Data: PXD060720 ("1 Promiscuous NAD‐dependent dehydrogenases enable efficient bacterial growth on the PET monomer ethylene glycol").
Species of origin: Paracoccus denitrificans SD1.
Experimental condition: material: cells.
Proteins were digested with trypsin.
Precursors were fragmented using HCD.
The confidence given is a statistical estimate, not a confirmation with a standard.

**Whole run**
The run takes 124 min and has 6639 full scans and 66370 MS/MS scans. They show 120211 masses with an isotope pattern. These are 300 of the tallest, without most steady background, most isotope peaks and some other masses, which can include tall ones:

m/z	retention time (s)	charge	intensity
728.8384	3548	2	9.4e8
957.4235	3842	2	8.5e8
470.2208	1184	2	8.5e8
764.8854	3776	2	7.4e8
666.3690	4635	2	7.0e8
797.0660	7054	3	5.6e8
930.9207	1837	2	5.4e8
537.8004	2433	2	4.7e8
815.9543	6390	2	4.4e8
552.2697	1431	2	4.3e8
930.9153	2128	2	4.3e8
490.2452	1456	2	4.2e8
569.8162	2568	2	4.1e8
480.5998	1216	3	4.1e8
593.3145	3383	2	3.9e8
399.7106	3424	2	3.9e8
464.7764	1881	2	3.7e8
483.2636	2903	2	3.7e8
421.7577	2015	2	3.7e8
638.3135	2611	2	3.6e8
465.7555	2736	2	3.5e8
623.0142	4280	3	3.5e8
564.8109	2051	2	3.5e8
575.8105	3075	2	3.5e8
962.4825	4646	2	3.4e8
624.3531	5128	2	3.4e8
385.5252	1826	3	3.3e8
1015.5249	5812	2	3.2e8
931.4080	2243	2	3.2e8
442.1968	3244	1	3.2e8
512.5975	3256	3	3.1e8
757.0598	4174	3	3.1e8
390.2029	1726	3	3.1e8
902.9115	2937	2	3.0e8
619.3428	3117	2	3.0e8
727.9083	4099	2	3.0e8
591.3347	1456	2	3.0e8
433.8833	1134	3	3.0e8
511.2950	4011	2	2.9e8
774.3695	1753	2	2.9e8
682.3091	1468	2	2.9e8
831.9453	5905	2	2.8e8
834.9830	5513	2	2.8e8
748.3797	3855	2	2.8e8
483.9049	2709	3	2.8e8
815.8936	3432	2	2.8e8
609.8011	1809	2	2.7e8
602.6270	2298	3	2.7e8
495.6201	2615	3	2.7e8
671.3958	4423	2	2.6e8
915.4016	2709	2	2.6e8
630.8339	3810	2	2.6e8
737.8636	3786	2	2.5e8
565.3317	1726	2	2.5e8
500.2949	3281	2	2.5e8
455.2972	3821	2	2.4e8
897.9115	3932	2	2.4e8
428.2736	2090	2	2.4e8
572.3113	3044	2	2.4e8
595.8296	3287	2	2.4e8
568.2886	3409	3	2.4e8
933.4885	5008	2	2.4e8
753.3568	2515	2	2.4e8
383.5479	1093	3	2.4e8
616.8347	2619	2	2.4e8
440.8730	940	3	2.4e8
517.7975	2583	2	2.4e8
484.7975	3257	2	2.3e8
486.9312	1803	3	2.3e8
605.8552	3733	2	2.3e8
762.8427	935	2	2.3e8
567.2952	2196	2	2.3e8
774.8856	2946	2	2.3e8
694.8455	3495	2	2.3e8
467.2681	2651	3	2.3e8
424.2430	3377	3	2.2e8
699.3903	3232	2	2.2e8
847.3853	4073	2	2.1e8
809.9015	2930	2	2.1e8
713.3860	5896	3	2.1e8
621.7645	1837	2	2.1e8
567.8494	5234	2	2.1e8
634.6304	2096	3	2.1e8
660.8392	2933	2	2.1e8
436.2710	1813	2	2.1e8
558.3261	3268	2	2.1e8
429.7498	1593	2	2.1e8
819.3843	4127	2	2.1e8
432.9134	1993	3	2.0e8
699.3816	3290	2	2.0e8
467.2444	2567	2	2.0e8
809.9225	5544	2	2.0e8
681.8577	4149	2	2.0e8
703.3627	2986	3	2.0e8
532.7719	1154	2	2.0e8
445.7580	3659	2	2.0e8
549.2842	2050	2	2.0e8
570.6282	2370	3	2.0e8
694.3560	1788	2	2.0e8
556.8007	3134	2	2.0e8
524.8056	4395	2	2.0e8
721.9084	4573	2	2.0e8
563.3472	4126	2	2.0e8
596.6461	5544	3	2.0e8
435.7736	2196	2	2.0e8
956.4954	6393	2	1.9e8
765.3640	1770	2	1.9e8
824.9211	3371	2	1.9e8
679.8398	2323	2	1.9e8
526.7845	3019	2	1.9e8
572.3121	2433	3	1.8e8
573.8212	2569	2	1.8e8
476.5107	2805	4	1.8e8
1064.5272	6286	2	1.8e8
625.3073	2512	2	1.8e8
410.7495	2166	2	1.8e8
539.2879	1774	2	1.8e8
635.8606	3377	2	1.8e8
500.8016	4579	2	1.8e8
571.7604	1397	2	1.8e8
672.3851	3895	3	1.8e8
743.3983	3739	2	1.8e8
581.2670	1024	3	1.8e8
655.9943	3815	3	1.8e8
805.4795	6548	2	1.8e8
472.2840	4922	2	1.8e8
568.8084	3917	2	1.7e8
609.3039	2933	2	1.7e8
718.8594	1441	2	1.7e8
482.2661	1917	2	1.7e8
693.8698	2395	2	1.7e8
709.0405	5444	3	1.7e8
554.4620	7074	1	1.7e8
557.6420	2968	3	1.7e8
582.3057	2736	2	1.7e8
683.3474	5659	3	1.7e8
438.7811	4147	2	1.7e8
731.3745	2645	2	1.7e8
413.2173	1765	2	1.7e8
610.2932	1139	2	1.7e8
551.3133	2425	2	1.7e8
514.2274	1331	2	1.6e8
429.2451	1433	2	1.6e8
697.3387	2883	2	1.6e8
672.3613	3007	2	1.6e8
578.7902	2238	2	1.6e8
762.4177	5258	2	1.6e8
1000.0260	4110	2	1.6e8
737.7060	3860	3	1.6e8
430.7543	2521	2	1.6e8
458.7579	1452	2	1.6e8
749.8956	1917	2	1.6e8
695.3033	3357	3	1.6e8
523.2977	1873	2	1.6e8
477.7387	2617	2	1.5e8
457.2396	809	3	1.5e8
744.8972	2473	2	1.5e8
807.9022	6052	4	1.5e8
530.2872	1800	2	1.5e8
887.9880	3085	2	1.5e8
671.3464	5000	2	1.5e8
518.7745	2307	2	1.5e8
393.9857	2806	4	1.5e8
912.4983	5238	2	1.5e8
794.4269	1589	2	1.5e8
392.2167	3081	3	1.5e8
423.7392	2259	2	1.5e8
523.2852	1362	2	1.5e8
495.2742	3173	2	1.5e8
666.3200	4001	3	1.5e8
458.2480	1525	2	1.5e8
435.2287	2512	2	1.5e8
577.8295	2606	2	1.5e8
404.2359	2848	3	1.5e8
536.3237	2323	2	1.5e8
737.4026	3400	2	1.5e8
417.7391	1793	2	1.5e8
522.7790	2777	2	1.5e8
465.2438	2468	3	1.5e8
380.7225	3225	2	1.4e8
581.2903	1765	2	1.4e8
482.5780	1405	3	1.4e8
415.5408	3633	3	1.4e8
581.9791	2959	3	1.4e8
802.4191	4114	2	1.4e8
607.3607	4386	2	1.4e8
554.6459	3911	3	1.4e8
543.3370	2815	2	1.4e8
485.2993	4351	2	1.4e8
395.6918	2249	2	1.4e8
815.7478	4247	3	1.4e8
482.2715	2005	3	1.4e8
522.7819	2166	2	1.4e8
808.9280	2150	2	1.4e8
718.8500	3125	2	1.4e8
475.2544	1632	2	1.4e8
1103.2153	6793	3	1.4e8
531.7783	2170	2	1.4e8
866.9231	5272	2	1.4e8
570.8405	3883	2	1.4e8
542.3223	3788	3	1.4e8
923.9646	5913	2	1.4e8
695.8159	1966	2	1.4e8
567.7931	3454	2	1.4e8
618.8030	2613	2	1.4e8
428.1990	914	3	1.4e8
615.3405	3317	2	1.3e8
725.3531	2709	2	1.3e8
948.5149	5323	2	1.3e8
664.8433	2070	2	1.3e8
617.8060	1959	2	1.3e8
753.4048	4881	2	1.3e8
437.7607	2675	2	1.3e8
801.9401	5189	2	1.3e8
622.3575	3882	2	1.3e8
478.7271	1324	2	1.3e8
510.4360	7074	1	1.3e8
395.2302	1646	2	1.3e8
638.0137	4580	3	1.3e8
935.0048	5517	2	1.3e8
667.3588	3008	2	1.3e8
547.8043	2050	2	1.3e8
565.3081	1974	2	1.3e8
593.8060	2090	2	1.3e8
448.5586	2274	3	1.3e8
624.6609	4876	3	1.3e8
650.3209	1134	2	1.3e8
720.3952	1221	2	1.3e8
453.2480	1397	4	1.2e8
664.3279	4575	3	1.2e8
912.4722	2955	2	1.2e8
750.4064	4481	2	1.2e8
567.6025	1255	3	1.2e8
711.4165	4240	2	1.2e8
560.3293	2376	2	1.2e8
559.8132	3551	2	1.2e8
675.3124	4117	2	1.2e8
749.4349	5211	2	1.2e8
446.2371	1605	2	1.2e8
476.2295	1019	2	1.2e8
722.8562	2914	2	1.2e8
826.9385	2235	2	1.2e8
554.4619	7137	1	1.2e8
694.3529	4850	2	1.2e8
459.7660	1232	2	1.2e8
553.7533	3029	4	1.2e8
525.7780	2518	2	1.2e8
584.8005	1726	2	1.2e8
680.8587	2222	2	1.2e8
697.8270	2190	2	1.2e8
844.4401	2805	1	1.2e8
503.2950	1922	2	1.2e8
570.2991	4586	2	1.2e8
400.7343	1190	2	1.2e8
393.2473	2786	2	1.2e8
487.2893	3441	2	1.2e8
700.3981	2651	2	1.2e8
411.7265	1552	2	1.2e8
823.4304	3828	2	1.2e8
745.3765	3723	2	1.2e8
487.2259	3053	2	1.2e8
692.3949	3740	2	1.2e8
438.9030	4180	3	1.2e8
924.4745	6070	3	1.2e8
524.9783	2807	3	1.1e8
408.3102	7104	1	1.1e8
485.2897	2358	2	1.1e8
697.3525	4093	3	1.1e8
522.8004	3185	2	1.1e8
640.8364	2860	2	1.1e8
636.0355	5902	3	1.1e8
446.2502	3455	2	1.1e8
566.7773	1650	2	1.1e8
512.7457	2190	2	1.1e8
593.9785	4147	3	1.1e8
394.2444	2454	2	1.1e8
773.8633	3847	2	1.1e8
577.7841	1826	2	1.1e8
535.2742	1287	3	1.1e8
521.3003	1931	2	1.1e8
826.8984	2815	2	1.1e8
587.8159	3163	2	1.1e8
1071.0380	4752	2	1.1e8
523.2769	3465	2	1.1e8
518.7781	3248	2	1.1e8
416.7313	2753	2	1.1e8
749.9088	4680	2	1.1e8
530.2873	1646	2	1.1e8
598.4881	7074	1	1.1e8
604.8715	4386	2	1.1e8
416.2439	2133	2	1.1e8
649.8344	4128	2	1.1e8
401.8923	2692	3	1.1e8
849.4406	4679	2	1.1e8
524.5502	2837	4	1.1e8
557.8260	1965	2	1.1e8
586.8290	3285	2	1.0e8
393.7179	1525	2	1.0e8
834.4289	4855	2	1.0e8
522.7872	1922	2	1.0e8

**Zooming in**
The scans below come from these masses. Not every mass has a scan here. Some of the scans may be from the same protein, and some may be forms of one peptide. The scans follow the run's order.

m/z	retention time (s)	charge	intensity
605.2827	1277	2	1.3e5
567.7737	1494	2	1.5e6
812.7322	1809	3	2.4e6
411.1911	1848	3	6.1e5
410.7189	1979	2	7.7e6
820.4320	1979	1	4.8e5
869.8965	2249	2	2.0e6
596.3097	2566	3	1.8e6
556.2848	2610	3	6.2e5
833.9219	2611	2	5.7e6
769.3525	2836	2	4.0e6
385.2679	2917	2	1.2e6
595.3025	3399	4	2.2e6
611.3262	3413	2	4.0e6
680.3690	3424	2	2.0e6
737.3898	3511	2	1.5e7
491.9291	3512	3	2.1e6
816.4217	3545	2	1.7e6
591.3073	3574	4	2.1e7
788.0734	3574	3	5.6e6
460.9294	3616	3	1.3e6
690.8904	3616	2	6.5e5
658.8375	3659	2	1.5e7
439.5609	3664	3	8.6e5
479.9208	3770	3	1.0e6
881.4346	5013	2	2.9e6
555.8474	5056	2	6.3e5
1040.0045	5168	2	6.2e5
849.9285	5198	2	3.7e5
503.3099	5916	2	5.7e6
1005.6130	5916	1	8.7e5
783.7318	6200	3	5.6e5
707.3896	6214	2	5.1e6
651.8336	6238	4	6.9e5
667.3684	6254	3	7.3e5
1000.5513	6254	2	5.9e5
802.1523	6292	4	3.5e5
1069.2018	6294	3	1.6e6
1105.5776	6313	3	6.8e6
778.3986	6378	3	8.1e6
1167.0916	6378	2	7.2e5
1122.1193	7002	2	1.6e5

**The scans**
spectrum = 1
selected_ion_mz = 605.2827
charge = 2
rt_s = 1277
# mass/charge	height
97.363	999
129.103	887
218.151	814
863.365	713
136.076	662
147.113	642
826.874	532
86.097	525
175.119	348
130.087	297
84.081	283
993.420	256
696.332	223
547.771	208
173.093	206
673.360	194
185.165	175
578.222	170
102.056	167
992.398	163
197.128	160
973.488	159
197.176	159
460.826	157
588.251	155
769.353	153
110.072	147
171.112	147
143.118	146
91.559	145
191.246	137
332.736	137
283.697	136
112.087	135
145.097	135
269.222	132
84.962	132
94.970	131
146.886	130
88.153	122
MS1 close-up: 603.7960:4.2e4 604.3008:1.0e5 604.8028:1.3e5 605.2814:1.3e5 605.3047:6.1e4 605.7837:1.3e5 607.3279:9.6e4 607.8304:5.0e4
Interpretation: DRFMSPEEAK 70%
Source protein: ATP-dependent Clp protease proteolytic subunit (clpP, A1B1H6), if the peptide is right
Annotated peaks:
immonium K-NH3	84.081
immonium E	102.056
immonium R-NH3	112.087
y1-H2O	129.103
y1-NH3	130.087
y1	147.113
y2	218.151
y9^2+	547.771
b7	863.365

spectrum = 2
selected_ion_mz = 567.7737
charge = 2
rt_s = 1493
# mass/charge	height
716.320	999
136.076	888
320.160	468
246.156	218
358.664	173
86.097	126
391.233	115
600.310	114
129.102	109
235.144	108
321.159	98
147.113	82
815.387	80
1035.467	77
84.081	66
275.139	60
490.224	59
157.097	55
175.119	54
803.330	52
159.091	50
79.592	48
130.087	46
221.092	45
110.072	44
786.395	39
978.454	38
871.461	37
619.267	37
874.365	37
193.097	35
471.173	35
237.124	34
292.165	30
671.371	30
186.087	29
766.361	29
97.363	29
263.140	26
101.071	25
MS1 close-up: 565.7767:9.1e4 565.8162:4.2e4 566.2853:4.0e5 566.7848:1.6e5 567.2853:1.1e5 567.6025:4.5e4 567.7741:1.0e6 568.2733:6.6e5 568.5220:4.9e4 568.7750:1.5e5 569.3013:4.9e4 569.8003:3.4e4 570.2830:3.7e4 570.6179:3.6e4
Interpretation: VGYVPEEDAR 99%
Source protein: DNA (cytosine-5-)-methyltransferase (Pden_2061, A1B3Q9)
Annotated peaks:
a2	129.102
immonium Y	136.076
b2	157.097
y1	175.119
internal-GY-CO	193.097
internal-GY	221.092
internal-YV-CO	235.144
y2	246.156
internal-YV	263.140
a3	292.165
b3	320.160
y6^2+	358.664
internal-PEED	471.173
y4	490.224
y5	619.267
y6	716.320
y7	815.387
y8	978.454
y9	1035.467

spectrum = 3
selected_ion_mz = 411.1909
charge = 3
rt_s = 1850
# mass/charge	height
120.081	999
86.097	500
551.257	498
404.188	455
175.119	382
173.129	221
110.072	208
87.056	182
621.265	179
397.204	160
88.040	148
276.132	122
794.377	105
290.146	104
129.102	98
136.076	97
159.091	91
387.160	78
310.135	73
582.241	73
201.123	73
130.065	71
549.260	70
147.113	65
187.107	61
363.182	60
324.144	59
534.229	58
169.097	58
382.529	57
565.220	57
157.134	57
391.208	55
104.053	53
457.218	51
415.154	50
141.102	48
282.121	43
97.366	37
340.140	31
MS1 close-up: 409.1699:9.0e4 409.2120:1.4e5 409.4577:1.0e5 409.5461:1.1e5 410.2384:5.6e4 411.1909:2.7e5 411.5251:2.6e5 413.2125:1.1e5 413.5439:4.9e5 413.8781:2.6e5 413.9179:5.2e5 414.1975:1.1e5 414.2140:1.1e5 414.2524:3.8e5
Interpretation: NWHSGVFNDR 99%
Source protein: DNA (cytosine-5-)-methyltransferase (Pden_2061, A1B3Q9)
Annotated peaks:
a1	87.056
immonium D	88.040
immonium H	110.072
immonium F	120.081
immonium W	159.091
y1	175.119
y4^2+	276.132
internal-HSG	282.121
y2	290.146
internal-WH	324.144
y3-NH3	387.160
y3	404.188
y8-H2O^2+	457.218
y4-NH3	534.229
y4	551.257
b5-NH3	565.220
b5	582.241
y7	794.377

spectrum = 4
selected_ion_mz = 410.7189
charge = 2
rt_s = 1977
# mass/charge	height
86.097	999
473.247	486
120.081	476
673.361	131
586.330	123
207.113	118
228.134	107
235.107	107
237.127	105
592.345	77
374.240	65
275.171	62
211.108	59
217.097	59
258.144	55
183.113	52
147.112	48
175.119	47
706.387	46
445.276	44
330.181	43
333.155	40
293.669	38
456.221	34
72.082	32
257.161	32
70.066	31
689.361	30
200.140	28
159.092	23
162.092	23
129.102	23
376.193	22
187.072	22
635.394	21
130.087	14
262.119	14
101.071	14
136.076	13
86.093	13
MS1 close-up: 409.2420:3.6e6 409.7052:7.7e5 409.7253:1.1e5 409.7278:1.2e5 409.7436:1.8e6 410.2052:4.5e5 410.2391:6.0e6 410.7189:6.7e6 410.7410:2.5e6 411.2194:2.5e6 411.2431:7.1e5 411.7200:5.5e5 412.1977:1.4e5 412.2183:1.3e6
Interpretation: FSLPNSR 99%
Source protein: ATP-dependent Clp protease proteolytic subunit (clpP, A1B1H6)
Annotated peaks:
immonium P	70.066
immonium L/I	86.097
immonium F	120.081
y1	175.119
a2	207.113
b2-H2O	217.097
b2	235.107
y4^2+	237.127
y5^2+	293.669
b3-H2O	330.181
y3	376.193
y4-NH3	456.221
y4	473.247
y5	586.330
y6	673.361
Looks chimeric with: LNFAVQK, charge 2, m/z 410.24; its peaks: y1 147.112, b2 228.134, y2 275.171, y3 374.240, y4 445.276, y5 592.345, y6 706.387

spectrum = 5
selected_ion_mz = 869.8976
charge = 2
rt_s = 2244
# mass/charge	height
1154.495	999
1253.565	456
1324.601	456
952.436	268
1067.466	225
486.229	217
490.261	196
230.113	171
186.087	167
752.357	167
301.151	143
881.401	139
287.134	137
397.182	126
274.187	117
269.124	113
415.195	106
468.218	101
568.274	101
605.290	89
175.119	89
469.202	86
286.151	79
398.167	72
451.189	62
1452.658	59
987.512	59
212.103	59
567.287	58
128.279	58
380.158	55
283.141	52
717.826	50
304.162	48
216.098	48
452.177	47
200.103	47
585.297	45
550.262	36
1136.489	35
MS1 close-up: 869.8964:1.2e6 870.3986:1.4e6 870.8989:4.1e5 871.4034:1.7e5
Interpretation: ANTQAVSDAEFDSEVR 99%
Source protein: Thioredoxin (Pden_2793, A1B5T3)
Annotated peaks:
y1	175.119
b2	186.087
internal-QA	200.103
internal-TQ-H2O	212.103
internal-NT	216.098
internal-TQ	230.113
b3-H2O	269.124
y2	274.187
internal-TQA-H2O	283.141
b3	287.134
internal-TQA	301.151
b4-H2O	397.182
b4-NH3	398.167
b4	415.195
b5-H2O	468.218
b5-NH3	469.202
b5	486.229
y4	490.261
b6-H2O	567.287
b6-NH3	568.274
b6	585.297
y5	605.290
y13-H2O^2+	717.826
y6	752.357
y7	881.401
y8	952.436
y9	1067.466
y10-H2O	1136.489
y10	1154.495
y11	1253.565
y12	1324.601
y13	1452.658

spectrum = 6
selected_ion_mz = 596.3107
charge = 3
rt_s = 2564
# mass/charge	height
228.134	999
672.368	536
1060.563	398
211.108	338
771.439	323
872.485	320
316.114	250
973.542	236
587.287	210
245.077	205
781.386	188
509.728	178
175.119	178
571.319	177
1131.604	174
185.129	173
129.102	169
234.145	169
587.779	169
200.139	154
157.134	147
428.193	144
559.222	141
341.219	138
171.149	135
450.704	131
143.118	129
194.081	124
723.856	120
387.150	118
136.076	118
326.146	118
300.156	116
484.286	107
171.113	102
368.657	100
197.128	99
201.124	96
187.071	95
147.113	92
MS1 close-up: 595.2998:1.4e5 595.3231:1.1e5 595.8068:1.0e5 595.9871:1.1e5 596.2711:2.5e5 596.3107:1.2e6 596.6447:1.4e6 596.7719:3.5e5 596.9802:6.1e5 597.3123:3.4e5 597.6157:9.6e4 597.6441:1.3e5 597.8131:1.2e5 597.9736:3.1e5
Interpretation: VQLADEASTTVTSHISK 99%
Source protein: DNA (cytosine-5-)-methyltransferase (Pden_2061, A1B3Q9)
Annotated peaks:
y1-H2O	129.102
y1	147.113
internal-LA-CO	157.134
internal-LA	185.129
internal-AD	187.071
a2	200.139
internal-TV	201.124
b2-NH3	211.108
b2	228.134
y2	234.145
internal-DE	245.077
internal-LAD	300.156
internal-ADE	316.114
internal-TSH	326.146
b3	341.219
internal-ADEA	387.150
y4	484.286
y5	571.319
y6	672.368
y14^2+	723.856
y7	771.439
y8	872.485
y9	973.542
y10	1060.563
y11	1131.604

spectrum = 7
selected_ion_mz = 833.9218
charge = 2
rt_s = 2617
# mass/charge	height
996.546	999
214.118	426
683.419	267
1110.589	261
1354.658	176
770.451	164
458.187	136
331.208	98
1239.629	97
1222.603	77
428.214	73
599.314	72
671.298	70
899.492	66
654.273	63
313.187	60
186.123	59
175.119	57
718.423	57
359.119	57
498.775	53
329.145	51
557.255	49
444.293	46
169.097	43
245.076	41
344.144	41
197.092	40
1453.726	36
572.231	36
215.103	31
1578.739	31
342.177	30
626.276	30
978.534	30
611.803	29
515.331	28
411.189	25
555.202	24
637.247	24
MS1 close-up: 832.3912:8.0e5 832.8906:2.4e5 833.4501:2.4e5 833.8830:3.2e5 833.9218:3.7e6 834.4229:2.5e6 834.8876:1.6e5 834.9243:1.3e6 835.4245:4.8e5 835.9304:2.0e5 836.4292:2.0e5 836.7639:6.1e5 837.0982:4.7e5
Interpretation: VNVDENPESPAALGVR 99%
Source protein: Thioredoxin (Pden_2793, A1B5T3)
Annotated peaks:
internal-PA	169.097
y1	175.119
a2	186.123
b2-NH3	197.092
b2	214.118
internal-VD	215.103
internal-DE	245.076
b3	313.187
internal-NVD	329.145
y3	331.208
internal-VDE	344.144
internal-DEN	359.119
b4-NH3	411.189
b4	428.214
y4	444.293
internal-NVDE	458.187
y10^2+	498.775
y5	515.331
b5	557.255
y12-NH3^2+	611.803
b6-NH3	654.273
b6	671.298
y7	683.419
y8	770.451
y9	899.492
y10-H2O	978.534
y10	996.546
y11	1110.589
y12-NH3	1222.603
y12	1239.629
y13	1354.658
y14	1453.726

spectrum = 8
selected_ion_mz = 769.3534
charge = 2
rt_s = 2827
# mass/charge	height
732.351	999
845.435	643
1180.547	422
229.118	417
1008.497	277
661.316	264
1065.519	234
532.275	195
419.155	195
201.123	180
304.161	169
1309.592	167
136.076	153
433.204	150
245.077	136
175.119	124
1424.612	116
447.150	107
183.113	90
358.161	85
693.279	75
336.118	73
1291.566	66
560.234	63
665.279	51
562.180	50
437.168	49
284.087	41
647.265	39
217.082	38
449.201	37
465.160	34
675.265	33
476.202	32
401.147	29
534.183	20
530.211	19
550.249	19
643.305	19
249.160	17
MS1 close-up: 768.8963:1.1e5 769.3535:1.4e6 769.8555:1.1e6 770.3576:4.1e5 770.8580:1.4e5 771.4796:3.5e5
Interpretation: no confident match

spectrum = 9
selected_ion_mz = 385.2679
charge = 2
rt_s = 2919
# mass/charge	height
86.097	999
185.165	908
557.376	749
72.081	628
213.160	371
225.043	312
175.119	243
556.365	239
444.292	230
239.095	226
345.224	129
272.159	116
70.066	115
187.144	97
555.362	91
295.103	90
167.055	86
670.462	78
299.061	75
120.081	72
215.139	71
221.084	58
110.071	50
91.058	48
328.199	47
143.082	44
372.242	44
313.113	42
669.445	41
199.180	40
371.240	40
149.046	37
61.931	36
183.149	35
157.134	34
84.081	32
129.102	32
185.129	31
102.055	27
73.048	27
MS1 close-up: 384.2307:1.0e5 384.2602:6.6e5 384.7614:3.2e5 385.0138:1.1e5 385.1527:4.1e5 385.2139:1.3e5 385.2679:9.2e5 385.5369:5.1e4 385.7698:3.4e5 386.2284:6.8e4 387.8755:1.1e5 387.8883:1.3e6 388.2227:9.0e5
Interpretation: VIIVGIR 99%
Source protein: DNA (cytosine-5-)-methyltransferase (Pden_2061, A1B3Q9)
Annotated peaks:
immonium V	72.081
immonium L/I	86.097
y1	175.119
a2	185.165
b2	213.160
y3-NH3	328.199
y3	345.224
y4	444.292
y5	557.376
y6	670.462

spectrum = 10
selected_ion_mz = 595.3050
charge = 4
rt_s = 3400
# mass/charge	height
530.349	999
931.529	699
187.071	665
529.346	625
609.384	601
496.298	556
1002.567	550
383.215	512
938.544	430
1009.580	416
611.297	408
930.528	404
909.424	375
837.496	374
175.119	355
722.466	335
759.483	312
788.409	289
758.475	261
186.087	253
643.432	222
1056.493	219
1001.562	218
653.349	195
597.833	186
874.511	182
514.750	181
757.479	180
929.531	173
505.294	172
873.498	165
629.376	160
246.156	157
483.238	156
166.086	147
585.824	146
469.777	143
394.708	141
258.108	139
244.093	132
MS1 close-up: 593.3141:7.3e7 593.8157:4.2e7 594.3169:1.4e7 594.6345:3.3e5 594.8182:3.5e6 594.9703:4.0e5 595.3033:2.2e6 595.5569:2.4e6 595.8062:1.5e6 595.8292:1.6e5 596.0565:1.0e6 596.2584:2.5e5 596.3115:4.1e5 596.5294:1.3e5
Interpretation: VM[Oxidation]VHQPSGGFQGQATDILIHAR 99%
Source protein: ATP-dependent Clp protease proteolytic subunit (clpP, A1B1H6)
Annotated peaks:
y1	175.119
internal-QG	186.087
y2	246.156
y3	383.215
y8^2+	469.777
b4	483.238
y4	496.298
y9^2+	505.294
y11^2+	597.833
y5	609.384
b5	611.297
y12-NH3^2+	653.349
y6	722.466
b8-CH4SO	788.409
y7	837.496
b9	909.424
y8	938.544
y9	1009.580
b10	1056.493

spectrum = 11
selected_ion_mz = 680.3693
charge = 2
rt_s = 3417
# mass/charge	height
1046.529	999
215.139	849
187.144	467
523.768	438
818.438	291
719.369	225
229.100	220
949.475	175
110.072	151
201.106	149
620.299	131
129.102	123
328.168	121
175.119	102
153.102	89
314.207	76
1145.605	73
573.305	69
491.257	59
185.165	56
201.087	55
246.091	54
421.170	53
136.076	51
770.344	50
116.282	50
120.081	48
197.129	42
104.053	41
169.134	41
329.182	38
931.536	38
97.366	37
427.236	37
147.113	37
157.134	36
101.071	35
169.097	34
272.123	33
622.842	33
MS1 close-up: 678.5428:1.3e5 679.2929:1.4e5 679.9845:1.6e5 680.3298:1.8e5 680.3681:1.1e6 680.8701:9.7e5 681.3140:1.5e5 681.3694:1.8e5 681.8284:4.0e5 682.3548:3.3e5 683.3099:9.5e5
Interpretation: TLVPMVVEQTSR 99%
Source protein: ATP-dependent Clp protease proteolytic subunit (clpP, A1B1H6)
Annotated peaks:
immonium Q	101.071
immonium M	104.053
y1	175.119
a2	187.144
b2-H2O	197.129
internal-PM-CO	201.106
b2	215.139
internal-PM	229.100
b3	314.207
internal-VPM	328.168
internal-VPMV	427.236
y4	491.257
y9^2+	523.768
y10^2+	573.305
y5	620.299
y6	719.369
y7	818.438
y8	949.475
y9	1046.529
y10	1145.605

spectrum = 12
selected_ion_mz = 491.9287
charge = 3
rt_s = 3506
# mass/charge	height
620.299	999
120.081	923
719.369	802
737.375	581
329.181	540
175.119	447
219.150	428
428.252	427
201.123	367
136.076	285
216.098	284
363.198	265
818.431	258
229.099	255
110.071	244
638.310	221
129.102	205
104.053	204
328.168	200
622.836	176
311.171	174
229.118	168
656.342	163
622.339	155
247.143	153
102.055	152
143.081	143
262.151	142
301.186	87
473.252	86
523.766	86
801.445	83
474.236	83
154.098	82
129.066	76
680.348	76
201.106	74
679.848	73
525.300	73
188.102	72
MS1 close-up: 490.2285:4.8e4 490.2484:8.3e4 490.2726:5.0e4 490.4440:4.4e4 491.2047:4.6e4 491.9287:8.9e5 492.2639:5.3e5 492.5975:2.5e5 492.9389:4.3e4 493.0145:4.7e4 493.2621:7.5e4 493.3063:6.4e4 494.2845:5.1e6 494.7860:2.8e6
Against scan 11, the neutral mass is about 114.04 Da heavier. Shared peaks include scan 11's y1, y5, y6, y7 and y9^2+. Moved by the same mass: that scan's b2 to 329.181 (b3 here), b3 to 428.252 (b4 here).
Interpretation: NTLVPMVVEQTSR 99%
Source protein: ATP-dependent Clp protease proteolytic subunit (clpP, A1B1H6)
Annotated peaks:
immonium E	102.055
immonium M	104.053
y1	175.119
a2	188.102
internal-PM-CO	201.106
internal-VE-CO	201.123
b2	216.098
internal-PM	229.099
internal-VE	229.118
y2	262.151
a3	301.186
b3-H2O	311.171
internal-VPM	328.168
b3	329.181
y3	363.198
b4	428.252
y4-H2O	473.252
y4-NH3	474.236
y9^2+	523.766
b5	525.300
y5	620.299
b6	656.342
y6	719.369
y7	818.431

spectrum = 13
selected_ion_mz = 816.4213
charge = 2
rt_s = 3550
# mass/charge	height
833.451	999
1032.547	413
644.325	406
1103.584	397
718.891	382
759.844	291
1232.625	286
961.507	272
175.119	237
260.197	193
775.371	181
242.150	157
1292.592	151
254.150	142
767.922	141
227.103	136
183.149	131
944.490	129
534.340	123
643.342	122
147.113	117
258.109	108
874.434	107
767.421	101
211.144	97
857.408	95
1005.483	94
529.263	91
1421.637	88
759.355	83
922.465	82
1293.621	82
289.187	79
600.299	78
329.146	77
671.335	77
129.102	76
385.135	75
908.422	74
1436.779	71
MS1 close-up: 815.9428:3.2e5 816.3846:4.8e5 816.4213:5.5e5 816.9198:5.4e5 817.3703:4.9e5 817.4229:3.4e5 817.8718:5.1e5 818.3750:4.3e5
Interpretation: ASLQEAAQPSDFIVR 99%
Source protein: DNA (cytosine-5-)-methyltransferase (Pden_2061, A1B3Q9)
Annotated peaks:
y1	175.119
internal-LQ	242.150
b3-H2O	254.150
internal-QE	258.109
internal-QEA	329.146
b5	529.263
y4	534.340
b6	600.299
a7	643.342
b7	671.335
y7	833.451
y8-NH3	944.490
y8	961.507
y9	1032.547
y10	1103.584
y11	1232.625

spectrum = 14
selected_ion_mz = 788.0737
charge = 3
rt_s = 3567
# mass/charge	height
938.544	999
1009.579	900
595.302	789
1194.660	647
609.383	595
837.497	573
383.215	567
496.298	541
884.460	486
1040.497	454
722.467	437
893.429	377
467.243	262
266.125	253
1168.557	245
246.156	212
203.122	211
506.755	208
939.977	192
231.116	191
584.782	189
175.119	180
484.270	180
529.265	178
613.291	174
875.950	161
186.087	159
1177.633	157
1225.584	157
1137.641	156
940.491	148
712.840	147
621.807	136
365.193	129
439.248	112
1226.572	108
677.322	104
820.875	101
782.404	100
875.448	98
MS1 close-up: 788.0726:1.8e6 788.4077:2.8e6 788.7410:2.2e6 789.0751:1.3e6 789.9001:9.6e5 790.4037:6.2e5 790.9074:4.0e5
Against scan 10, the neutral mass is about 15.99 Da lighter. The peaks in common include that scan's y2, y3, y4, y5, y6, y7, y8 and y9. Shifted by that mass: scan 10's b4 to 467.243, b5 to 595.302, b9 to 893.429, b10 to 1040.497.
Interpretation: VMVHQPSGGFQGQATDILIHAR 99%
Source protein: ATP-dependent Clp protease proteolytic subunit (clpP, A1B1H6)
Annotated peaks:
y1	175.119
internal-QG	186.087
a2	203.122
b2	231.116
y2	246.156
internal-HQ	266.125
internal-VHQ	365.193
y3	383.215
a4	439.248
b4	467.243
y4	496.298
b11^2+	584.782
b5	595.302
y5	609.383
b12^2+	613.291
b13^2+	677.322
b14^2+	712.840
y6	722.467
prec-NH3^3+	782.404
b16^2+	820.875
y7	837.497
y17-H2O^2+	875.448
y17-NH3^2+	875.950
y17^2+	884.460
b9	893.429
y8	938.544
y18-NH3^2+	939.977
y9	1009.579
b10	1040.497
y10	1137.641
b11	1168.557
y11-NH3	1177.633
y11	1194.660
b12	1225.584

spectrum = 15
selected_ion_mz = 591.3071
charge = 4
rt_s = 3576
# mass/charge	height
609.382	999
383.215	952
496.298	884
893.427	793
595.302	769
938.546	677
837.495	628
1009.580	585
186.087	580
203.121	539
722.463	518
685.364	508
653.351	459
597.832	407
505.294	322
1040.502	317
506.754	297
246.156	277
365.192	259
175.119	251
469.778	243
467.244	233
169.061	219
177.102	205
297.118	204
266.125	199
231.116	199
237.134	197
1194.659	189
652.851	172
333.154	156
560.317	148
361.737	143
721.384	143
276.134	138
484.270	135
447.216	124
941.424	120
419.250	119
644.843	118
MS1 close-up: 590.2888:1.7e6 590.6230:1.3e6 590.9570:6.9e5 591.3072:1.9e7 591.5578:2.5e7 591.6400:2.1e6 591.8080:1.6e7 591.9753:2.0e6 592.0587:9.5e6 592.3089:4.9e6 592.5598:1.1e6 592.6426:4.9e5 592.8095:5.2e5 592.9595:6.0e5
Same neutral mass as scan 14, in a different charge state and at about the same time. Shared peaks include scan 14's y3, y4, y5, y6, y7, y8, y9 and y11.
Interpretation: VMVHQPSGGFQGQATDILIHAR 99%
Source protein: ATP-dependent Clp protease proteolytic subunit (clpP, A1B1H6)
Annotated peaks:
y1	175.119
internal-QG	186.087
a2	203.121
b2	231.116
internal-VH	237.134
y2	246.156
internal-HQ	266.125
internal-FQ	276.134
internal-GFQ	333.154
y6^2+	361.737
internal-VHQ	365.192
y3	383.215
y7^2+	419.250
b9^2+	447.216
b4	467.244
y8^2+	469.778
y4	496.298
y9^2+	505.294
y10-H2O^2+	560.317
b5	595.302
y11^2+	597.832
y5	609.382
y12-H2O^2+	652.851
y12-NH3^2+	653.351
y6	722.463
y7	837.495
b9	893.427
y8	938.546
y9	1009.580
b10	1040.502
y11	1194.659

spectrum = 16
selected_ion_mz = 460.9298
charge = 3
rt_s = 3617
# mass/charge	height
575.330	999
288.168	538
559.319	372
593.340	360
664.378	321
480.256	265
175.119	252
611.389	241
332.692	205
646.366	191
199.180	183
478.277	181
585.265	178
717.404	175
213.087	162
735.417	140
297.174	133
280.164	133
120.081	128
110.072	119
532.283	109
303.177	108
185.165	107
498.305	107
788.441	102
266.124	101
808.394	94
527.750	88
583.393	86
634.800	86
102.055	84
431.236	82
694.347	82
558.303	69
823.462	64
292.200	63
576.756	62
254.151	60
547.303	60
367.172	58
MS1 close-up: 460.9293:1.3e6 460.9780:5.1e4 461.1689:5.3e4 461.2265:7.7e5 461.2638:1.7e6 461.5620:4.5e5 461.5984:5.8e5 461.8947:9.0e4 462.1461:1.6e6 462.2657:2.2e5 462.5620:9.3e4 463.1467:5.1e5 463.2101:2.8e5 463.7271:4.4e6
Interpretation: HGATILAAAPGVFR 99%
Source protein: AMP-dependent synthetase and ligase (Pden_0953, A1B0M0)
Annotated peaks:
immonium H	110.072
immonium F	120.081
y1	175.119
internal-PGV	254.151
b3	266.124
y5^2+	288.168
b6^2+	297.174
b7^2+	332.692
b4	367.172
y4	478.277
b5	480.256
y5-NH3	558.303
y5	575.330
b6	593.340
y6	646.366
b7	664.378
y7	717.404
b8	735.417
y8	788.441

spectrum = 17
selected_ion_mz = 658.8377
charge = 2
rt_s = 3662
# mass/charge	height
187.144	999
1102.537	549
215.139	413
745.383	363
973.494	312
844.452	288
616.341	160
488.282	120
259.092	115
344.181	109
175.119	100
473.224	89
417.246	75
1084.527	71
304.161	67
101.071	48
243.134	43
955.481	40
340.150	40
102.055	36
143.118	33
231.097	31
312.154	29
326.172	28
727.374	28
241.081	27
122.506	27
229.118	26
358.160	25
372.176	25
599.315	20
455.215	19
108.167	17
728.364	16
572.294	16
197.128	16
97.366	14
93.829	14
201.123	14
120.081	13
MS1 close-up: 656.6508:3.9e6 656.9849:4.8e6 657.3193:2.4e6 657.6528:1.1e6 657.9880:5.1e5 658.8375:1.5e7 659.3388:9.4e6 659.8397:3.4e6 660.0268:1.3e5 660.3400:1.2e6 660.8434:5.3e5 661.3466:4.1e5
Interpretation: TLEEVEQALER 99%
Source protein: ATP-dependent Clp protease proteolytic subunit (clpP, A1B1H6)
Annotated peaks:
immonium Q	101.071
immonium E	102.055
y1	175.119
a2	187.144
b2-H2O	197.128
internal-EV-CO	201.123
b2	215.139
internal-EV	229.118
internal-EE-CO	231.097
internal-EE-H2O	241.081
internal-LE	243.134
internal-EE	259.092
y2	304.161
b3-H2O	326.172
internal-EEV-H2O	340.150
b3	344.181
internal-EEV	358.160
internal-LEE	372.176
y3	417.246
b4-H2O	455.215
b4	473.224
y4	488.282
b5	572.294
y5-NH3	599.315
y5	616.341
y6-H2O	727.374
y6-NH3	728.364
y6	745.383
y7	844.452
y8-H2O	955.481
y8	973.494
y9-H2O	1084.527
y9	1102.537

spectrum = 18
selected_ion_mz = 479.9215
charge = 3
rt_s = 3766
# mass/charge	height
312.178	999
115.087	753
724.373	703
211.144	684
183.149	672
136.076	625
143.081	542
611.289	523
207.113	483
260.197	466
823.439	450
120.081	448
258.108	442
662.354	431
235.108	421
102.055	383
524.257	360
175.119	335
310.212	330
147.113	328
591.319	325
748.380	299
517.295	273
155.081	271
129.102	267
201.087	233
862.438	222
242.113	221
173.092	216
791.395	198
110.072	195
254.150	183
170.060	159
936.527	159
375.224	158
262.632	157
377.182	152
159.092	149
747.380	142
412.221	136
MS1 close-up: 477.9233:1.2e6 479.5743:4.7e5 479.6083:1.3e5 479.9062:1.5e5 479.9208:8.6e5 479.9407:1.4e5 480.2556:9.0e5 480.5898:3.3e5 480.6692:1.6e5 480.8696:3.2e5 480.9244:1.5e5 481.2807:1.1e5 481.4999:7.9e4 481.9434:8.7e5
Interpretation: AADFPLVLSPDHR 99%
Source protein: DNA (cytosine-5-)-methyltransferase (Pden_2061, A1B3Q9)
Annotated peaks:
immonium H	110.072
a2	115.087
immonium F	120.081
b2	143.081
y1	175.119
internal-PL-CO	183.149
internal-PL	211.144
b3	258.108
y4^2+	262.632
internal-PLV	310.212
y2	312.178
y7^2+	412.221
y9^2+	517.295
y4	524.257
y5	611.289
y6	724.373
y7	823.439
y8	936.527

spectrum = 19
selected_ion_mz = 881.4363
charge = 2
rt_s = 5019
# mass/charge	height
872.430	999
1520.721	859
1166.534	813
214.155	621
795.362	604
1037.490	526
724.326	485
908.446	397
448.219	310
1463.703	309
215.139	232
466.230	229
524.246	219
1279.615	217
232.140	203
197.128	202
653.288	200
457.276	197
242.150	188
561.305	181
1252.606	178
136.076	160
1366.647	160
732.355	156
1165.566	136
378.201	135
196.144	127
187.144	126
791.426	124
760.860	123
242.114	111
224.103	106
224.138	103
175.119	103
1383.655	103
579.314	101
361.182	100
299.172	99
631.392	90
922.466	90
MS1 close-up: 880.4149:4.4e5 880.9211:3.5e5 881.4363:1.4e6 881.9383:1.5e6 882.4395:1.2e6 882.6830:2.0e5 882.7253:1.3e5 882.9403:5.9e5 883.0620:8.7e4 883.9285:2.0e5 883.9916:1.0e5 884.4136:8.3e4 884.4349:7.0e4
Interpretation: QIGPSLEELAAEYEGR 99%
Source protein: Thioredoxin (Pden_2793, A1B5T3)
Annotated peaks:
immonium Y	136.076
y1	175.119
a2	214.155
internal-GPS-H2O	224.103
b2-H2O	224.138
y2	232.140
internal-GPS	242.114
b2	242.150
b3	299.172
y3	361.182
b5-NH3	466.230
y4	524.246
b6-NH3	579.314
y5	653.288
y6	724.326
y13^2+	732.355
y14^2+	760.860
y7	795.362
prec-H2O^2+	872.430
y8	908.446
y9	1037.490
y10	1166.534
y11	1279.615
y12	1366.647
y13	1463.703
y14	1520.721

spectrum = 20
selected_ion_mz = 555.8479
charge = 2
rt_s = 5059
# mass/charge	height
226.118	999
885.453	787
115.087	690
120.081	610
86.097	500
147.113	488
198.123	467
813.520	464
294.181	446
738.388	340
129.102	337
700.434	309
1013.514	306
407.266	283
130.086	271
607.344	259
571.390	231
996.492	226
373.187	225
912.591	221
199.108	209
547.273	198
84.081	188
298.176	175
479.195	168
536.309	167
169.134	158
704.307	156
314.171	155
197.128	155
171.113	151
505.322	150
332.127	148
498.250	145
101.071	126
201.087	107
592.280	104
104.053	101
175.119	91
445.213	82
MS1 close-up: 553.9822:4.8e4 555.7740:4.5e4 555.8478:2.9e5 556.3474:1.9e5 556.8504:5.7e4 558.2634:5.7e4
Interpretation: TPVLEGLLLR 99%
Source protein: ATPase AAA-2 domain protein (Pden_2440, A1B4T3)
Annotated peaks:
immonium L/I	86.097
a2	171.113
y1	175.119
b2	199.108
b3	298.176
y7^2+	407.266
y9^2+	505.322
y5	571.390
y6	700.434
y7	813.520
y8	912.591

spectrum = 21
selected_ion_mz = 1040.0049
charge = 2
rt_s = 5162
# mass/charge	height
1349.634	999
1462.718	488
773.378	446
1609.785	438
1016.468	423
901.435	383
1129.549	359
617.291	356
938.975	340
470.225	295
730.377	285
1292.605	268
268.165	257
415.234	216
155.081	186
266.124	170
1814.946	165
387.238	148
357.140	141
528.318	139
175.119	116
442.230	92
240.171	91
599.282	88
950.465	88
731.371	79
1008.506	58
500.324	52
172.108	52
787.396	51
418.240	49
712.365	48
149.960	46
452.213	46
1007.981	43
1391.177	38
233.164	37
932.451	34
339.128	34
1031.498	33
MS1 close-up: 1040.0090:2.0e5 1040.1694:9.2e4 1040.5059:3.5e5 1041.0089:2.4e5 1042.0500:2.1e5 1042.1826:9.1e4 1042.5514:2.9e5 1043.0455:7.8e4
Interpretation: SDPGLFLGYLDQPEETAAR 99%
Source protein: AMP-dependent synthetase and ligase (Pden_0953, A1B0M0)
Annotated peaks:
internal-PG	155.081
y1	175.119
internal-PGL	268.165
b4-H2O	339.128
b4	357.140
internal-PGLF	415.234
y4	418.240
a5	442.230
b5-H2O	452.213
b5	470.225
internal-PGLFL	528.318
b6-H2O	599.282
b6	617.291
b7-H2O	712.365
b7	730.377
y7	773.378
b8	787.396
y8	901.435
b9-H2O	932.451
y17^2+	938.975
b9	950.465
y9	1016.468
prec-NH3^2+	1031.498
y10	1129.549
y11	1292.605
y12	1349.634
y13	1462.718
y14	1609.785

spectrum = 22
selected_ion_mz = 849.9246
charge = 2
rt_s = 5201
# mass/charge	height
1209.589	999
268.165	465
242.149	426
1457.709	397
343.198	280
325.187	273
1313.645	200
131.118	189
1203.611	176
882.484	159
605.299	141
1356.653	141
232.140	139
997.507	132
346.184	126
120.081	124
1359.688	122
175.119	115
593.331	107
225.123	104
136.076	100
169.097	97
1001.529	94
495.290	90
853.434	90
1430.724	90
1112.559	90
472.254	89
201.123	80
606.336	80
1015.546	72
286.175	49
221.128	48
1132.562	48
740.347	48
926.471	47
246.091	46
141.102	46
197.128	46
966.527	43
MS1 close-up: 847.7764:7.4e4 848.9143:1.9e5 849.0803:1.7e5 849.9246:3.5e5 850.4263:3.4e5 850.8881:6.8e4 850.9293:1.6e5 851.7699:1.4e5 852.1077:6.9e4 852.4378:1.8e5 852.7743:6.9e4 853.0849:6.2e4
Interpretation: LQTFPDDYLFLGNR 99%
Source protein: DNA (cytosine-5-)-methyltransferase (Pden_2061, A1B3Q9)
Annotated peaks:
immonium F	120.081
immonium Y	136.076
y1	175.119
b2-NH3	225.123
b2	242.149
b3-H2O	325.187
b3	343.198
y3	346.184
b4-H2O	472.254
y10^2+	605.299
y5	606.336
y7	882.484
y8	997.507
y10	1209.589
y11	1356.653
y12	1457.709

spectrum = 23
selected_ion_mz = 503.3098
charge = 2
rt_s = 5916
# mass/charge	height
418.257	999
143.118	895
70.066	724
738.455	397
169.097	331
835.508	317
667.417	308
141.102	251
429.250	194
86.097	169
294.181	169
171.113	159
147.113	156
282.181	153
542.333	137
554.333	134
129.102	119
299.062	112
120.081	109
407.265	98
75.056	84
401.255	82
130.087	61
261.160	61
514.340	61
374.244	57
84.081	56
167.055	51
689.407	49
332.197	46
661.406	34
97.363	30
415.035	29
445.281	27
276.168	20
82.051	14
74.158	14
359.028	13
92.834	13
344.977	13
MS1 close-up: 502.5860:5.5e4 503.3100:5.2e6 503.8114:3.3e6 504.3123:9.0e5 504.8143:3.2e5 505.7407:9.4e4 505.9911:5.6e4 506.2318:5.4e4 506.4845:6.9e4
Interpretation: GIPALFLFK 99%
Source protein: Thioredoxin (Pden_2793, A1B5T3)
Annotated peaks:
immonium P	70.066
immonium K-NH3	84.081
immonium L/I	86.097
immonium F	120.081
y1-H2O	129.102
y1-NH3	130.087
internal-PA-CO	141.102
a2	143.118
y1	147.113
internal-PA	169.097
b2	171.113
internal-LF	261.160
y2-H2O	276.168
internal-IPA	282.181
y2	294.181
internal-ALF	332.197
internal-LFL	374.244
y3	407.265
y7^2+	418.257
internal-PALF	429.250
internal-ALFL	445.281
internal-PALFL	542.333
y4	554.333
y5	667.417
internal-PALFLF	689.407
y6	738.455
y7	835.508

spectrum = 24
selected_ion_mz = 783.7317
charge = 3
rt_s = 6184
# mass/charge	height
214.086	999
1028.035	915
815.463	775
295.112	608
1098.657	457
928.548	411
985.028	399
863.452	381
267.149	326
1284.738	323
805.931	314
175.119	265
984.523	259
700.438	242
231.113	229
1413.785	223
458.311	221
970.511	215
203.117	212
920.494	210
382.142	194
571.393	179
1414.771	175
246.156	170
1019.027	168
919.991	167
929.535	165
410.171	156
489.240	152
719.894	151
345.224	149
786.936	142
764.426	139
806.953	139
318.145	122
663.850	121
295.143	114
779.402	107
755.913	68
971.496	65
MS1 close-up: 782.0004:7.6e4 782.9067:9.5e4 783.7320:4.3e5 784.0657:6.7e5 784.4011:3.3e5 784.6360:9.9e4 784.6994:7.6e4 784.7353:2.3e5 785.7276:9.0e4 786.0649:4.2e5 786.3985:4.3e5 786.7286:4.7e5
Interpretation: FM[Oxidation]SPEEAKEWGLIDEILVAR 99%
Source protein: ATP-dependent Clp protease proteolytic subunit (clpP, A1B1H6)
Annotated peaks:
y1	175.119
b2-CH4SO	231.113
y2	246.156
b2	295.112
b3-CH4SO	318.145
y3	345.224
b3	382.142
y4	458.311
y5	571.393
y6	700.438
y14^2+	806.953
y7	815.463
y8	928.548
y17^2+	984.523
y17^2+ M+1	985.028
y18-H2O^2+	1019.027
y18^2+	1028.035
y10	1098.657
y11	1284.738
y12	1413.785

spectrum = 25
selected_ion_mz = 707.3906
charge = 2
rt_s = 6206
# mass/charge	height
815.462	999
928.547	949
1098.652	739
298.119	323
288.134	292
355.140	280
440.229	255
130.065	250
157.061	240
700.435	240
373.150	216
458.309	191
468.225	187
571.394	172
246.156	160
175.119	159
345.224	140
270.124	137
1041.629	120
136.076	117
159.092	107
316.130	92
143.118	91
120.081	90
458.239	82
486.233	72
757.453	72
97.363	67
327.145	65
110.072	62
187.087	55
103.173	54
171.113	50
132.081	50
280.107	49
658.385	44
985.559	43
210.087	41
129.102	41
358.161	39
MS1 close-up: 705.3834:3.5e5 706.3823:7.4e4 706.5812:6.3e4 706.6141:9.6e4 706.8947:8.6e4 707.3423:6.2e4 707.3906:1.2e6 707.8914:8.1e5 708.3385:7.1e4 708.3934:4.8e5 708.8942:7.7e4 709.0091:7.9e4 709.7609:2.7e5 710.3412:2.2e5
Relative to scan 24, the neutral mass is about 935.41 Da lighter. Recurring here: that scan's y2, y3, y4, y5, y6, y7, y8 and y10.
Interpretation: EWGLIDEILVAR 99%
Source protein: ATP-dependent Clp protease proteolytic subunit (clpP, A1B1H6)
Annotated peaks:
internal-GL-CO	143.118
immonium W	159.092
internal-GL	171.113
y1	175.119
y2	246.156
a2	288.134
b2-H2O	298.119
b2	316.130
y3	345.224
b3-H2O	355.140
internal-IDE	358.161
b3	373.150
a4	458.239
y4	458.309
b4-H2O	468.225
b4	486.233
y5	571.394
y6	700.435
y7	815.462
y8	928.547
y9	1041.629
y10	1098.652

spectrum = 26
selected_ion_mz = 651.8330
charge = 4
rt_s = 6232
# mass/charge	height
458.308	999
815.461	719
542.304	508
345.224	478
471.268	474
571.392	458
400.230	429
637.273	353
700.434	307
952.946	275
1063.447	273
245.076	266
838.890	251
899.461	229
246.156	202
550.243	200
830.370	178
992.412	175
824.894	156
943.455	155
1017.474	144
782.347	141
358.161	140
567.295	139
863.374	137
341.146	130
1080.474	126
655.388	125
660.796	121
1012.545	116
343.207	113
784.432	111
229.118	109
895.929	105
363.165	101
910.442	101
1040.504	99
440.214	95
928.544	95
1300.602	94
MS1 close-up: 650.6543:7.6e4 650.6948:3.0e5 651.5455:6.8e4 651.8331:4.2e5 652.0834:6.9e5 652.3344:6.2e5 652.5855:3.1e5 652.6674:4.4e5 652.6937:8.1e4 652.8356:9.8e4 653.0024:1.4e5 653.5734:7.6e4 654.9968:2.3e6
Against scan 25, the neutral mass is about 1190.54 Da heavier. Recurring here: that scan's y2, y3, y4, y5, y6, y7 and y8.
Interpretation: DRFMSPEEAKEWGLIDEILVAR 99%
Source protein: ATP-dependent Clp protease proteolytic subunit (clpP, A1B1H6)
Annotated peaks:
internal-ID	229.118
internal-DE	245.076
y2	246.156
y3	345.224
internal-IDE	358.161
y4	458.308
b4	550.243
y5	571.392
b5	637.273
b11^2+	660.796
y6	700.434
b13^2+	782.347
y7	815.461
b14-NH3^2+	830.370
b14^2+	838.890
b7	863.374
y8	928.544
b16^2+	952.946
b8	992.412
b17^2+	1017.474
b9	1063.447

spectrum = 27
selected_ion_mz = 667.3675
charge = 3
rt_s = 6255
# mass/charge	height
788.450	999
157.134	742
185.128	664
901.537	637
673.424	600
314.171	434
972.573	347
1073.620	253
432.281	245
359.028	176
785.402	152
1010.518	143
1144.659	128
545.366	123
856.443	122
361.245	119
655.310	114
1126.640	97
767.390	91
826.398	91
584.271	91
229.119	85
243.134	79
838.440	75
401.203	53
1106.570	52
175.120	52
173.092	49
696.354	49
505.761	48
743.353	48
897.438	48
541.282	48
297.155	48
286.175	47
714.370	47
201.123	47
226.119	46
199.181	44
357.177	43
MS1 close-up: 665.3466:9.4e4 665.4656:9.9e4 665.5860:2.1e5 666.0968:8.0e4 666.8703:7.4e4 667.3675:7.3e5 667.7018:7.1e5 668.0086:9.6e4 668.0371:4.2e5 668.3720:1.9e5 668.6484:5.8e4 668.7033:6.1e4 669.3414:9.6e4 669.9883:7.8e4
Interpretation: ALELGTEAAATAIDGAIATLK 99%
Source protein: DNA (cytosine-5-)-methyltransferase (Pden_2061, A1B3Q9)
Annotated peaks:
a2	157.134
internal-AT	173.092
b2	185.128
internal-ID-CO	201.123
internal-ID	229.119
internal-LE	243.134
a3	286.175
b3	314.171
internal-AIDG	357.177
y3	361.245
internal-ELGT	401.203
y4	432.281
y5	545.366
y7	673.424
b7-H2O	696.354
b7	714.370
b8-H2O	767.390
b8	785.402
y8	788.450
b9	856.443
y9	901.537
y10	972.573
b11-H2O	1010.518
y11	1073.620
y12-H2O	1126.640
y12	1144.659

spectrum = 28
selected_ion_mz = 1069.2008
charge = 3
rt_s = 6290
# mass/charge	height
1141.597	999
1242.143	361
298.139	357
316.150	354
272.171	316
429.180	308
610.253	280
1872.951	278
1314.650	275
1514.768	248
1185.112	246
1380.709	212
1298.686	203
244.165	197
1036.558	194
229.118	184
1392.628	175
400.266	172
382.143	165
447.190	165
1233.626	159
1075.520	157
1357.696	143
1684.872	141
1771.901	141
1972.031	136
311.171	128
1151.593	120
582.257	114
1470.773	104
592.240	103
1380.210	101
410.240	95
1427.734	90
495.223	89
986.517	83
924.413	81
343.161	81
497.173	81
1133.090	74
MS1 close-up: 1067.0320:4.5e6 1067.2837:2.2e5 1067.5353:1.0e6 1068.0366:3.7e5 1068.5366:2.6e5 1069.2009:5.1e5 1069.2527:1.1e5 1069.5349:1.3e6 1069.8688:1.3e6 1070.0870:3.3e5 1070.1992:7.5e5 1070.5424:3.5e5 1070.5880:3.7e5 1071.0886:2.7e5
Interpretation: DISMYINSPGGVVTSGLSIYDTMQYIKPR 99%
Source protein: ATP-dependent Clp protease proteolytic subunit (clpP, A1B1H6)
Annotated peaks:
b2	229.118
y2	272.171
b3-H2O	298.139
internal-PGGV	311.171
b3	316.150
internal-SMY	382.143
y3	400.266
internal-PGGVV	410.240
b4-H2O	429.180
b4	447.190
internal-ISMY	495.223
a5	582.257
b5-H2O	592.240
b5	610.253
b8	924.413
y17^2+	986.517
y8	1036.558
y21-NH3^2+	1133.090
y21^2+	1141.597
y9	1151.593
y22^2+	1185.112
y23-NH3^2+	1233.626
y23^2+	1242.143
y24^2+	1298.686
y10	1314.650
y25^2+	1380.210
y25^2+ M+1	1380.709
y11	1427.734
y12	1514.768
y14	1684.872
y15	1771.901
y16	1872.951
y17	1972.031

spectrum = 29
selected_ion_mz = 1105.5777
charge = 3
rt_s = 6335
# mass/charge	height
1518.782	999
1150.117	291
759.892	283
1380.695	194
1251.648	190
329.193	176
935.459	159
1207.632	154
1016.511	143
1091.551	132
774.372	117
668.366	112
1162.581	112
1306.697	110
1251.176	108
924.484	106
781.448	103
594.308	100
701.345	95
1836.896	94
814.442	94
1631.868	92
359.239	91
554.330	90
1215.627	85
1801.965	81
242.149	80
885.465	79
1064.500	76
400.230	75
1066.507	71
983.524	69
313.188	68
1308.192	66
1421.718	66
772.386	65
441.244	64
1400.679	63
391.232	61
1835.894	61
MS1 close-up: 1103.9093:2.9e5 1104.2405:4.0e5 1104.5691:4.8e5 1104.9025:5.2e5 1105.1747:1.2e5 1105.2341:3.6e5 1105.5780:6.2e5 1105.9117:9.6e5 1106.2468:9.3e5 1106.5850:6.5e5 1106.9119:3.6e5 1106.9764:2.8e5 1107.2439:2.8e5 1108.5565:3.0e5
Interpretation: IVGDSTQIAMPETGIGLIPDVGGSWLLGHAPGR 90%
Source protein: 3-hydroxyisobutyryl-CoA hydrolase (Pden_4481, A1BAK1)
Annotated peaks:
internal-QI	242.149
internal-QIA	313.188
y3	329.193
y4	400.230
y6	594.308
b7	701.345
y15^2+	759.892
b8	814.442
b9	885.465
b10	1016.511
y23^2+	1150.117
y12	1207.632
y24^2+	1215.627
y13	1306.697
b14	1400.679
y14	1421.718
y15	1518.782
y16	1631.868
y18	1801.965

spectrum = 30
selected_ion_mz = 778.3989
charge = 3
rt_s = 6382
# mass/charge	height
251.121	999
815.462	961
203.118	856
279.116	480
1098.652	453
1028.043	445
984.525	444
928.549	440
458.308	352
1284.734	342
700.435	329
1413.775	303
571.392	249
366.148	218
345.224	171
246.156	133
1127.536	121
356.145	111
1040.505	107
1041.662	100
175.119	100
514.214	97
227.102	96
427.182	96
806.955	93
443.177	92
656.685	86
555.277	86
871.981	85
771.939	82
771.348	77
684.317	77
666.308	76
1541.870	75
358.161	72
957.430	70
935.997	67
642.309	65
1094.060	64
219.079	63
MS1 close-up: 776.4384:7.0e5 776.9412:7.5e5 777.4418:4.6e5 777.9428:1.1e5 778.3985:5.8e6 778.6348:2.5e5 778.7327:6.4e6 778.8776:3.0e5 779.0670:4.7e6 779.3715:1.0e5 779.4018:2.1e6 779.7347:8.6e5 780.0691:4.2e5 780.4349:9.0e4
Compared with scan 24, this peptide measures about 16.00 Da lighter. Recurring here: that scan's y7, y8, y10, y11, y12, y14^2+, y17^2+ and y18^2+. Shifted by that mass: that scan's b2 to 279.116, b3 to 366.148.
Interpretation: FMSPEEAKEWGLIDEILVAR 99%
Source protein: ATP-dependent Clp protease proteolytic subunit (clpP, A1B1H6)
Annotated peaks:
y1	175.119
internal-MS	219.079
internal-PE	227.102
y2	246.156
a2	251.121
b2	279.116
y3	345.224
internal-PEE	356.145
internal-IDE	358.161
b3	366.148
internal-PEEA	427.182
internal-SPEE	443.177
y4	458.308
internal-PEEAK	555.277
y5	571.392
y17^3+	656.685
internal-PEEAKE	684.317
y6	700.435
y14^2+	806.955
y7	815.462
y8	928.549
y16^2+	935.997
y17^2+	984.525
y18^2+	1028.043
y10	1098.652
y11	1284.734
y12	1413.775
y13	1541.870

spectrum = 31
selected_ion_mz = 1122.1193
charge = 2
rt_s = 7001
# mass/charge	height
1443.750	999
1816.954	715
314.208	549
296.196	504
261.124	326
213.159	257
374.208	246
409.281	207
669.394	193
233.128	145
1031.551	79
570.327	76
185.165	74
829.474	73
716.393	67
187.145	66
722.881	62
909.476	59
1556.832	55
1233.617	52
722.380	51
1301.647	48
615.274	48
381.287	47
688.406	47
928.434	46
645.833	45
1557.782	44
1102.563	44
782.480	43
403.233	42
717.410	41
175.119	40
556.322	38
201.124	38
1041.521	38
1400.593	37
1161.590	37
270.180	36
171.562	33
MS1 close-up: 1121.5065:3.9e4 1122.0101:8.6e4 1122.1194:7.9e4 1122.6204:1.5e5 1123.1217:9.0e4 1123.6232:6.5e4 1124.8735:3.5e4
Interpretation: LVTIPYLPLSDAMIEAIAGQK 99%
Source protein: ATPase AAA-2 domain protein (Pden_2440, A1B4T3)
Annotated peaks:
a2	185.165
internal-VT	201.124
b2	213.159
internal-PY-CO	233.128
internal-PY	261.124
b3-H2O	296.196
b3	314.208
internal-IPY	374.208
y4	403.233
b4-H2O	409.281
y6-NH3	570.327
b6-H2O	669.394
y7	716.393
y14^2+	722.380
y14^2+ M+1	722.881
b7-H2O	782.480
y8	829.474
y10	1031.551
y12	1233.617
y14	1443.750
y15	1556.832
y17	1816.954

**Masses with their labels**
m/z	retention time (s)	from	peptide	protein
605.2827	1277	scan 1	DRFMSPEEAK (uncertain)	clpP, if the peptide is right
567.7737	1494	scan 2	VGYVPEEDAR	DNA (cytosine-5-)-methyltransferase (A1B3Q9)
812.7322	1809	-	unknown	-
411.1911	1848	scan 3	NWHSGVFNDR	DNA (cytosine-5-)-methyltransferase (A1B3Q9)
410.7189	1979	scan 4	FSLPNSR	clpP
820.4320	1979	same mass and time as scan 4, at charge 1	FSLPNSR	clpP
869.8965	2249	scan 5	ANTQAVSDAEFDSEVR	Thioredoxin (A1B5T3)
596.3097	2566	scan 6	VQLADEASTTVTSHISK	DNA (cytosine-5-)-methyltransferase (A1B3Q9)
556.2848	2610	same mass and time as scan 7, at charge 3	VNVDENPESPAALGVR	Thioredoxin (A1B5T3)
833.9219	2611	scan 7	VNVDENPESPAALGVR	Thioredoxin (A1B5T3)
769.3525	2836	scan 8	unknown	-
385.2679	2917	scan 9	VIIVGIR	DNA (cytosine-5-)-methyltransferase (A1B3Q9)
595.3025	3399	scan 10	VM[Oxidation]VHQPSGGFQGQATDILIHAR	clpP
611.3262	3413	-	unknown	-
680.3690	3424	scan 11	TLVPMVVEQTSR	clpP
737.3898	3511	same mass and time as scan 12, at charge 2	NTLVPMVVEQTSR	clpP
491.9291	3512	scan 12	NTLVPMVVEQTSR	clpP
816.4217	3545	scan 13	ASLQEAAQPSDFIVR	DNA (cytosine-5-)-methyltransferase (A1B3Q9)
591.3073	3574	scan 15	VMVHQPSGGFQGQATDILIHAR	clpP
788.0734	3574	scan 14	VMVHQPSGGFQGQATDILIHAR	clpP
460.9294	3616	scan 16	HGATILAAAPGVFR	AMP-dependent synthetase and ligase (A1B0M0)
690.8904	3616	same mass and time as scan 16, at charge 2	HGATILAAAPGVFR	AMP-dependent synthetase and ligase (A1B0M0)
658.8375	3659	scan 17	TLEEVEQALER	clpP
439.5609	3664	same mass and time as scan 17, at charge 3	TLEEVEQALER	clpP
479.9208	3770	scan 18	AADFPLVLSPDHR	DNA (cytosine-5-)-methyltransferase (A1B3Q9)
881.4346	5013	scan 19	QIGPSLEELAAEYEGR	Thioredoxin (A1B5T3)
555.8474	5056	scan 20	TPVLEGLLLR	ATPase AAA-2 domain protein (A1B4T3)
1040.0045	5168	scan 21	SDPGLFLGYLDQPEETAAR	AMP-dependent synthetase and ligase (A1B0M0)
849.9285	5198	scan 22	LQTFPDDYLFLGNR	DNA (cytosine-5-)-methyltransferase (A1B3Q9)
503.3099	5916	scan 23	GIPALFLFK	Thioredoxin (A1B5T3)
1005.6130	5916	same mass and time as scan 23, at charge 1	GIPALFLFK	Thioredoxin (A1B5T3)
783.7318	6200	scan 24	FM[Oxidation]SPEEAKEWGLIDEILVAR	clpP
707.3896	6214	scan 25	EWGLIDEILVAR	clpP
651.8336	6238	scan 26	DRFMSPEEAKEWGLIDEILVAR	clpP
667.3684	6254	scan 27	ALELGTEAAATAIDGAIATLK	DNA (cytosine-5-)-methyltransferase (A1B3Q9)
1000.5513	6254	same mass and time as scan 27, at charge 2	ALELGTEAAATAIDGAIATLK	DNA (cytosine-5-)-methyltransferase (A1B3Q9)
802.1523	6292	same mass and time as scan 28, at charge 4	DISMYINSPGGVVTSGLSIYDTMQYIKPR	clpP
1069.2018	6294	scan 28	DISMYINSPGGVVTSGLSIYDTMQYIKPR	clpP
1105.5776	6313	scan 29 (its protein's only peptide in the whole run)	IVGDSTQIAMPETGIGLIPDVGGSWLLGHAPGR	3-hydroxyisobutyryl-CoA hydrolase (A1BAK1) (rests on one peptide)
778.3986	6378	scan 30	FMSPEEAKEWGLIDEILVAR	clpP
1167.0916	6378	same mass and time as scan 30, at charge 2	FMSPEEAKEWGLIDEILVAR	clpP
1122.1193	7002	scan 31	LVTIPYLPLSDAMIEAIAGQK	ATPase AAA-2 domain protein (A1B4T3)

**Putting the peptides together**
- Scans 2, 3, 6, 9, 13, 18, 22 and 27: 8 peptides of DNA (cytosine-5-)-methyltransferase (Pden_2061, A1B3Q9). These scans cover residues 98-118, 147-156, 224-238, 251-257, 404-426, 429-445 and 469-482 of its 511 residues.
- Scans 4, 10, 11, 12, 14, 15, 17, 24, 25, 26, 28 and 30: 9 peptides of ATP-dependent Clp protease proteolytic subunit (clpP, A1B1H6). These scans cover residues 10-22, 68-96, 122-150 and 170-202 of its 209 residues. Scan 1 may belong here too.
- Scans 5, 7, 19 and 23: 4 peptides of Thioredoxin (Pden_2793, A1B5T3). These scans cover residues 2-17, 37-52 and 58-82 of its 107 residues.
- Scans 16 and 21: 2 peptides of AMP-dependent synthetase and ligase (Pden_0953, A1B0M0). These scans cover residues 233-246 and 343-361 of its 487 residues.
- Scans 20 and 31: 2 peptides of ATPase AAA-2 domain protein (Pden_2440, A1B4T3). These scans cover residues 137-146 and 812-832 of its 915 residues.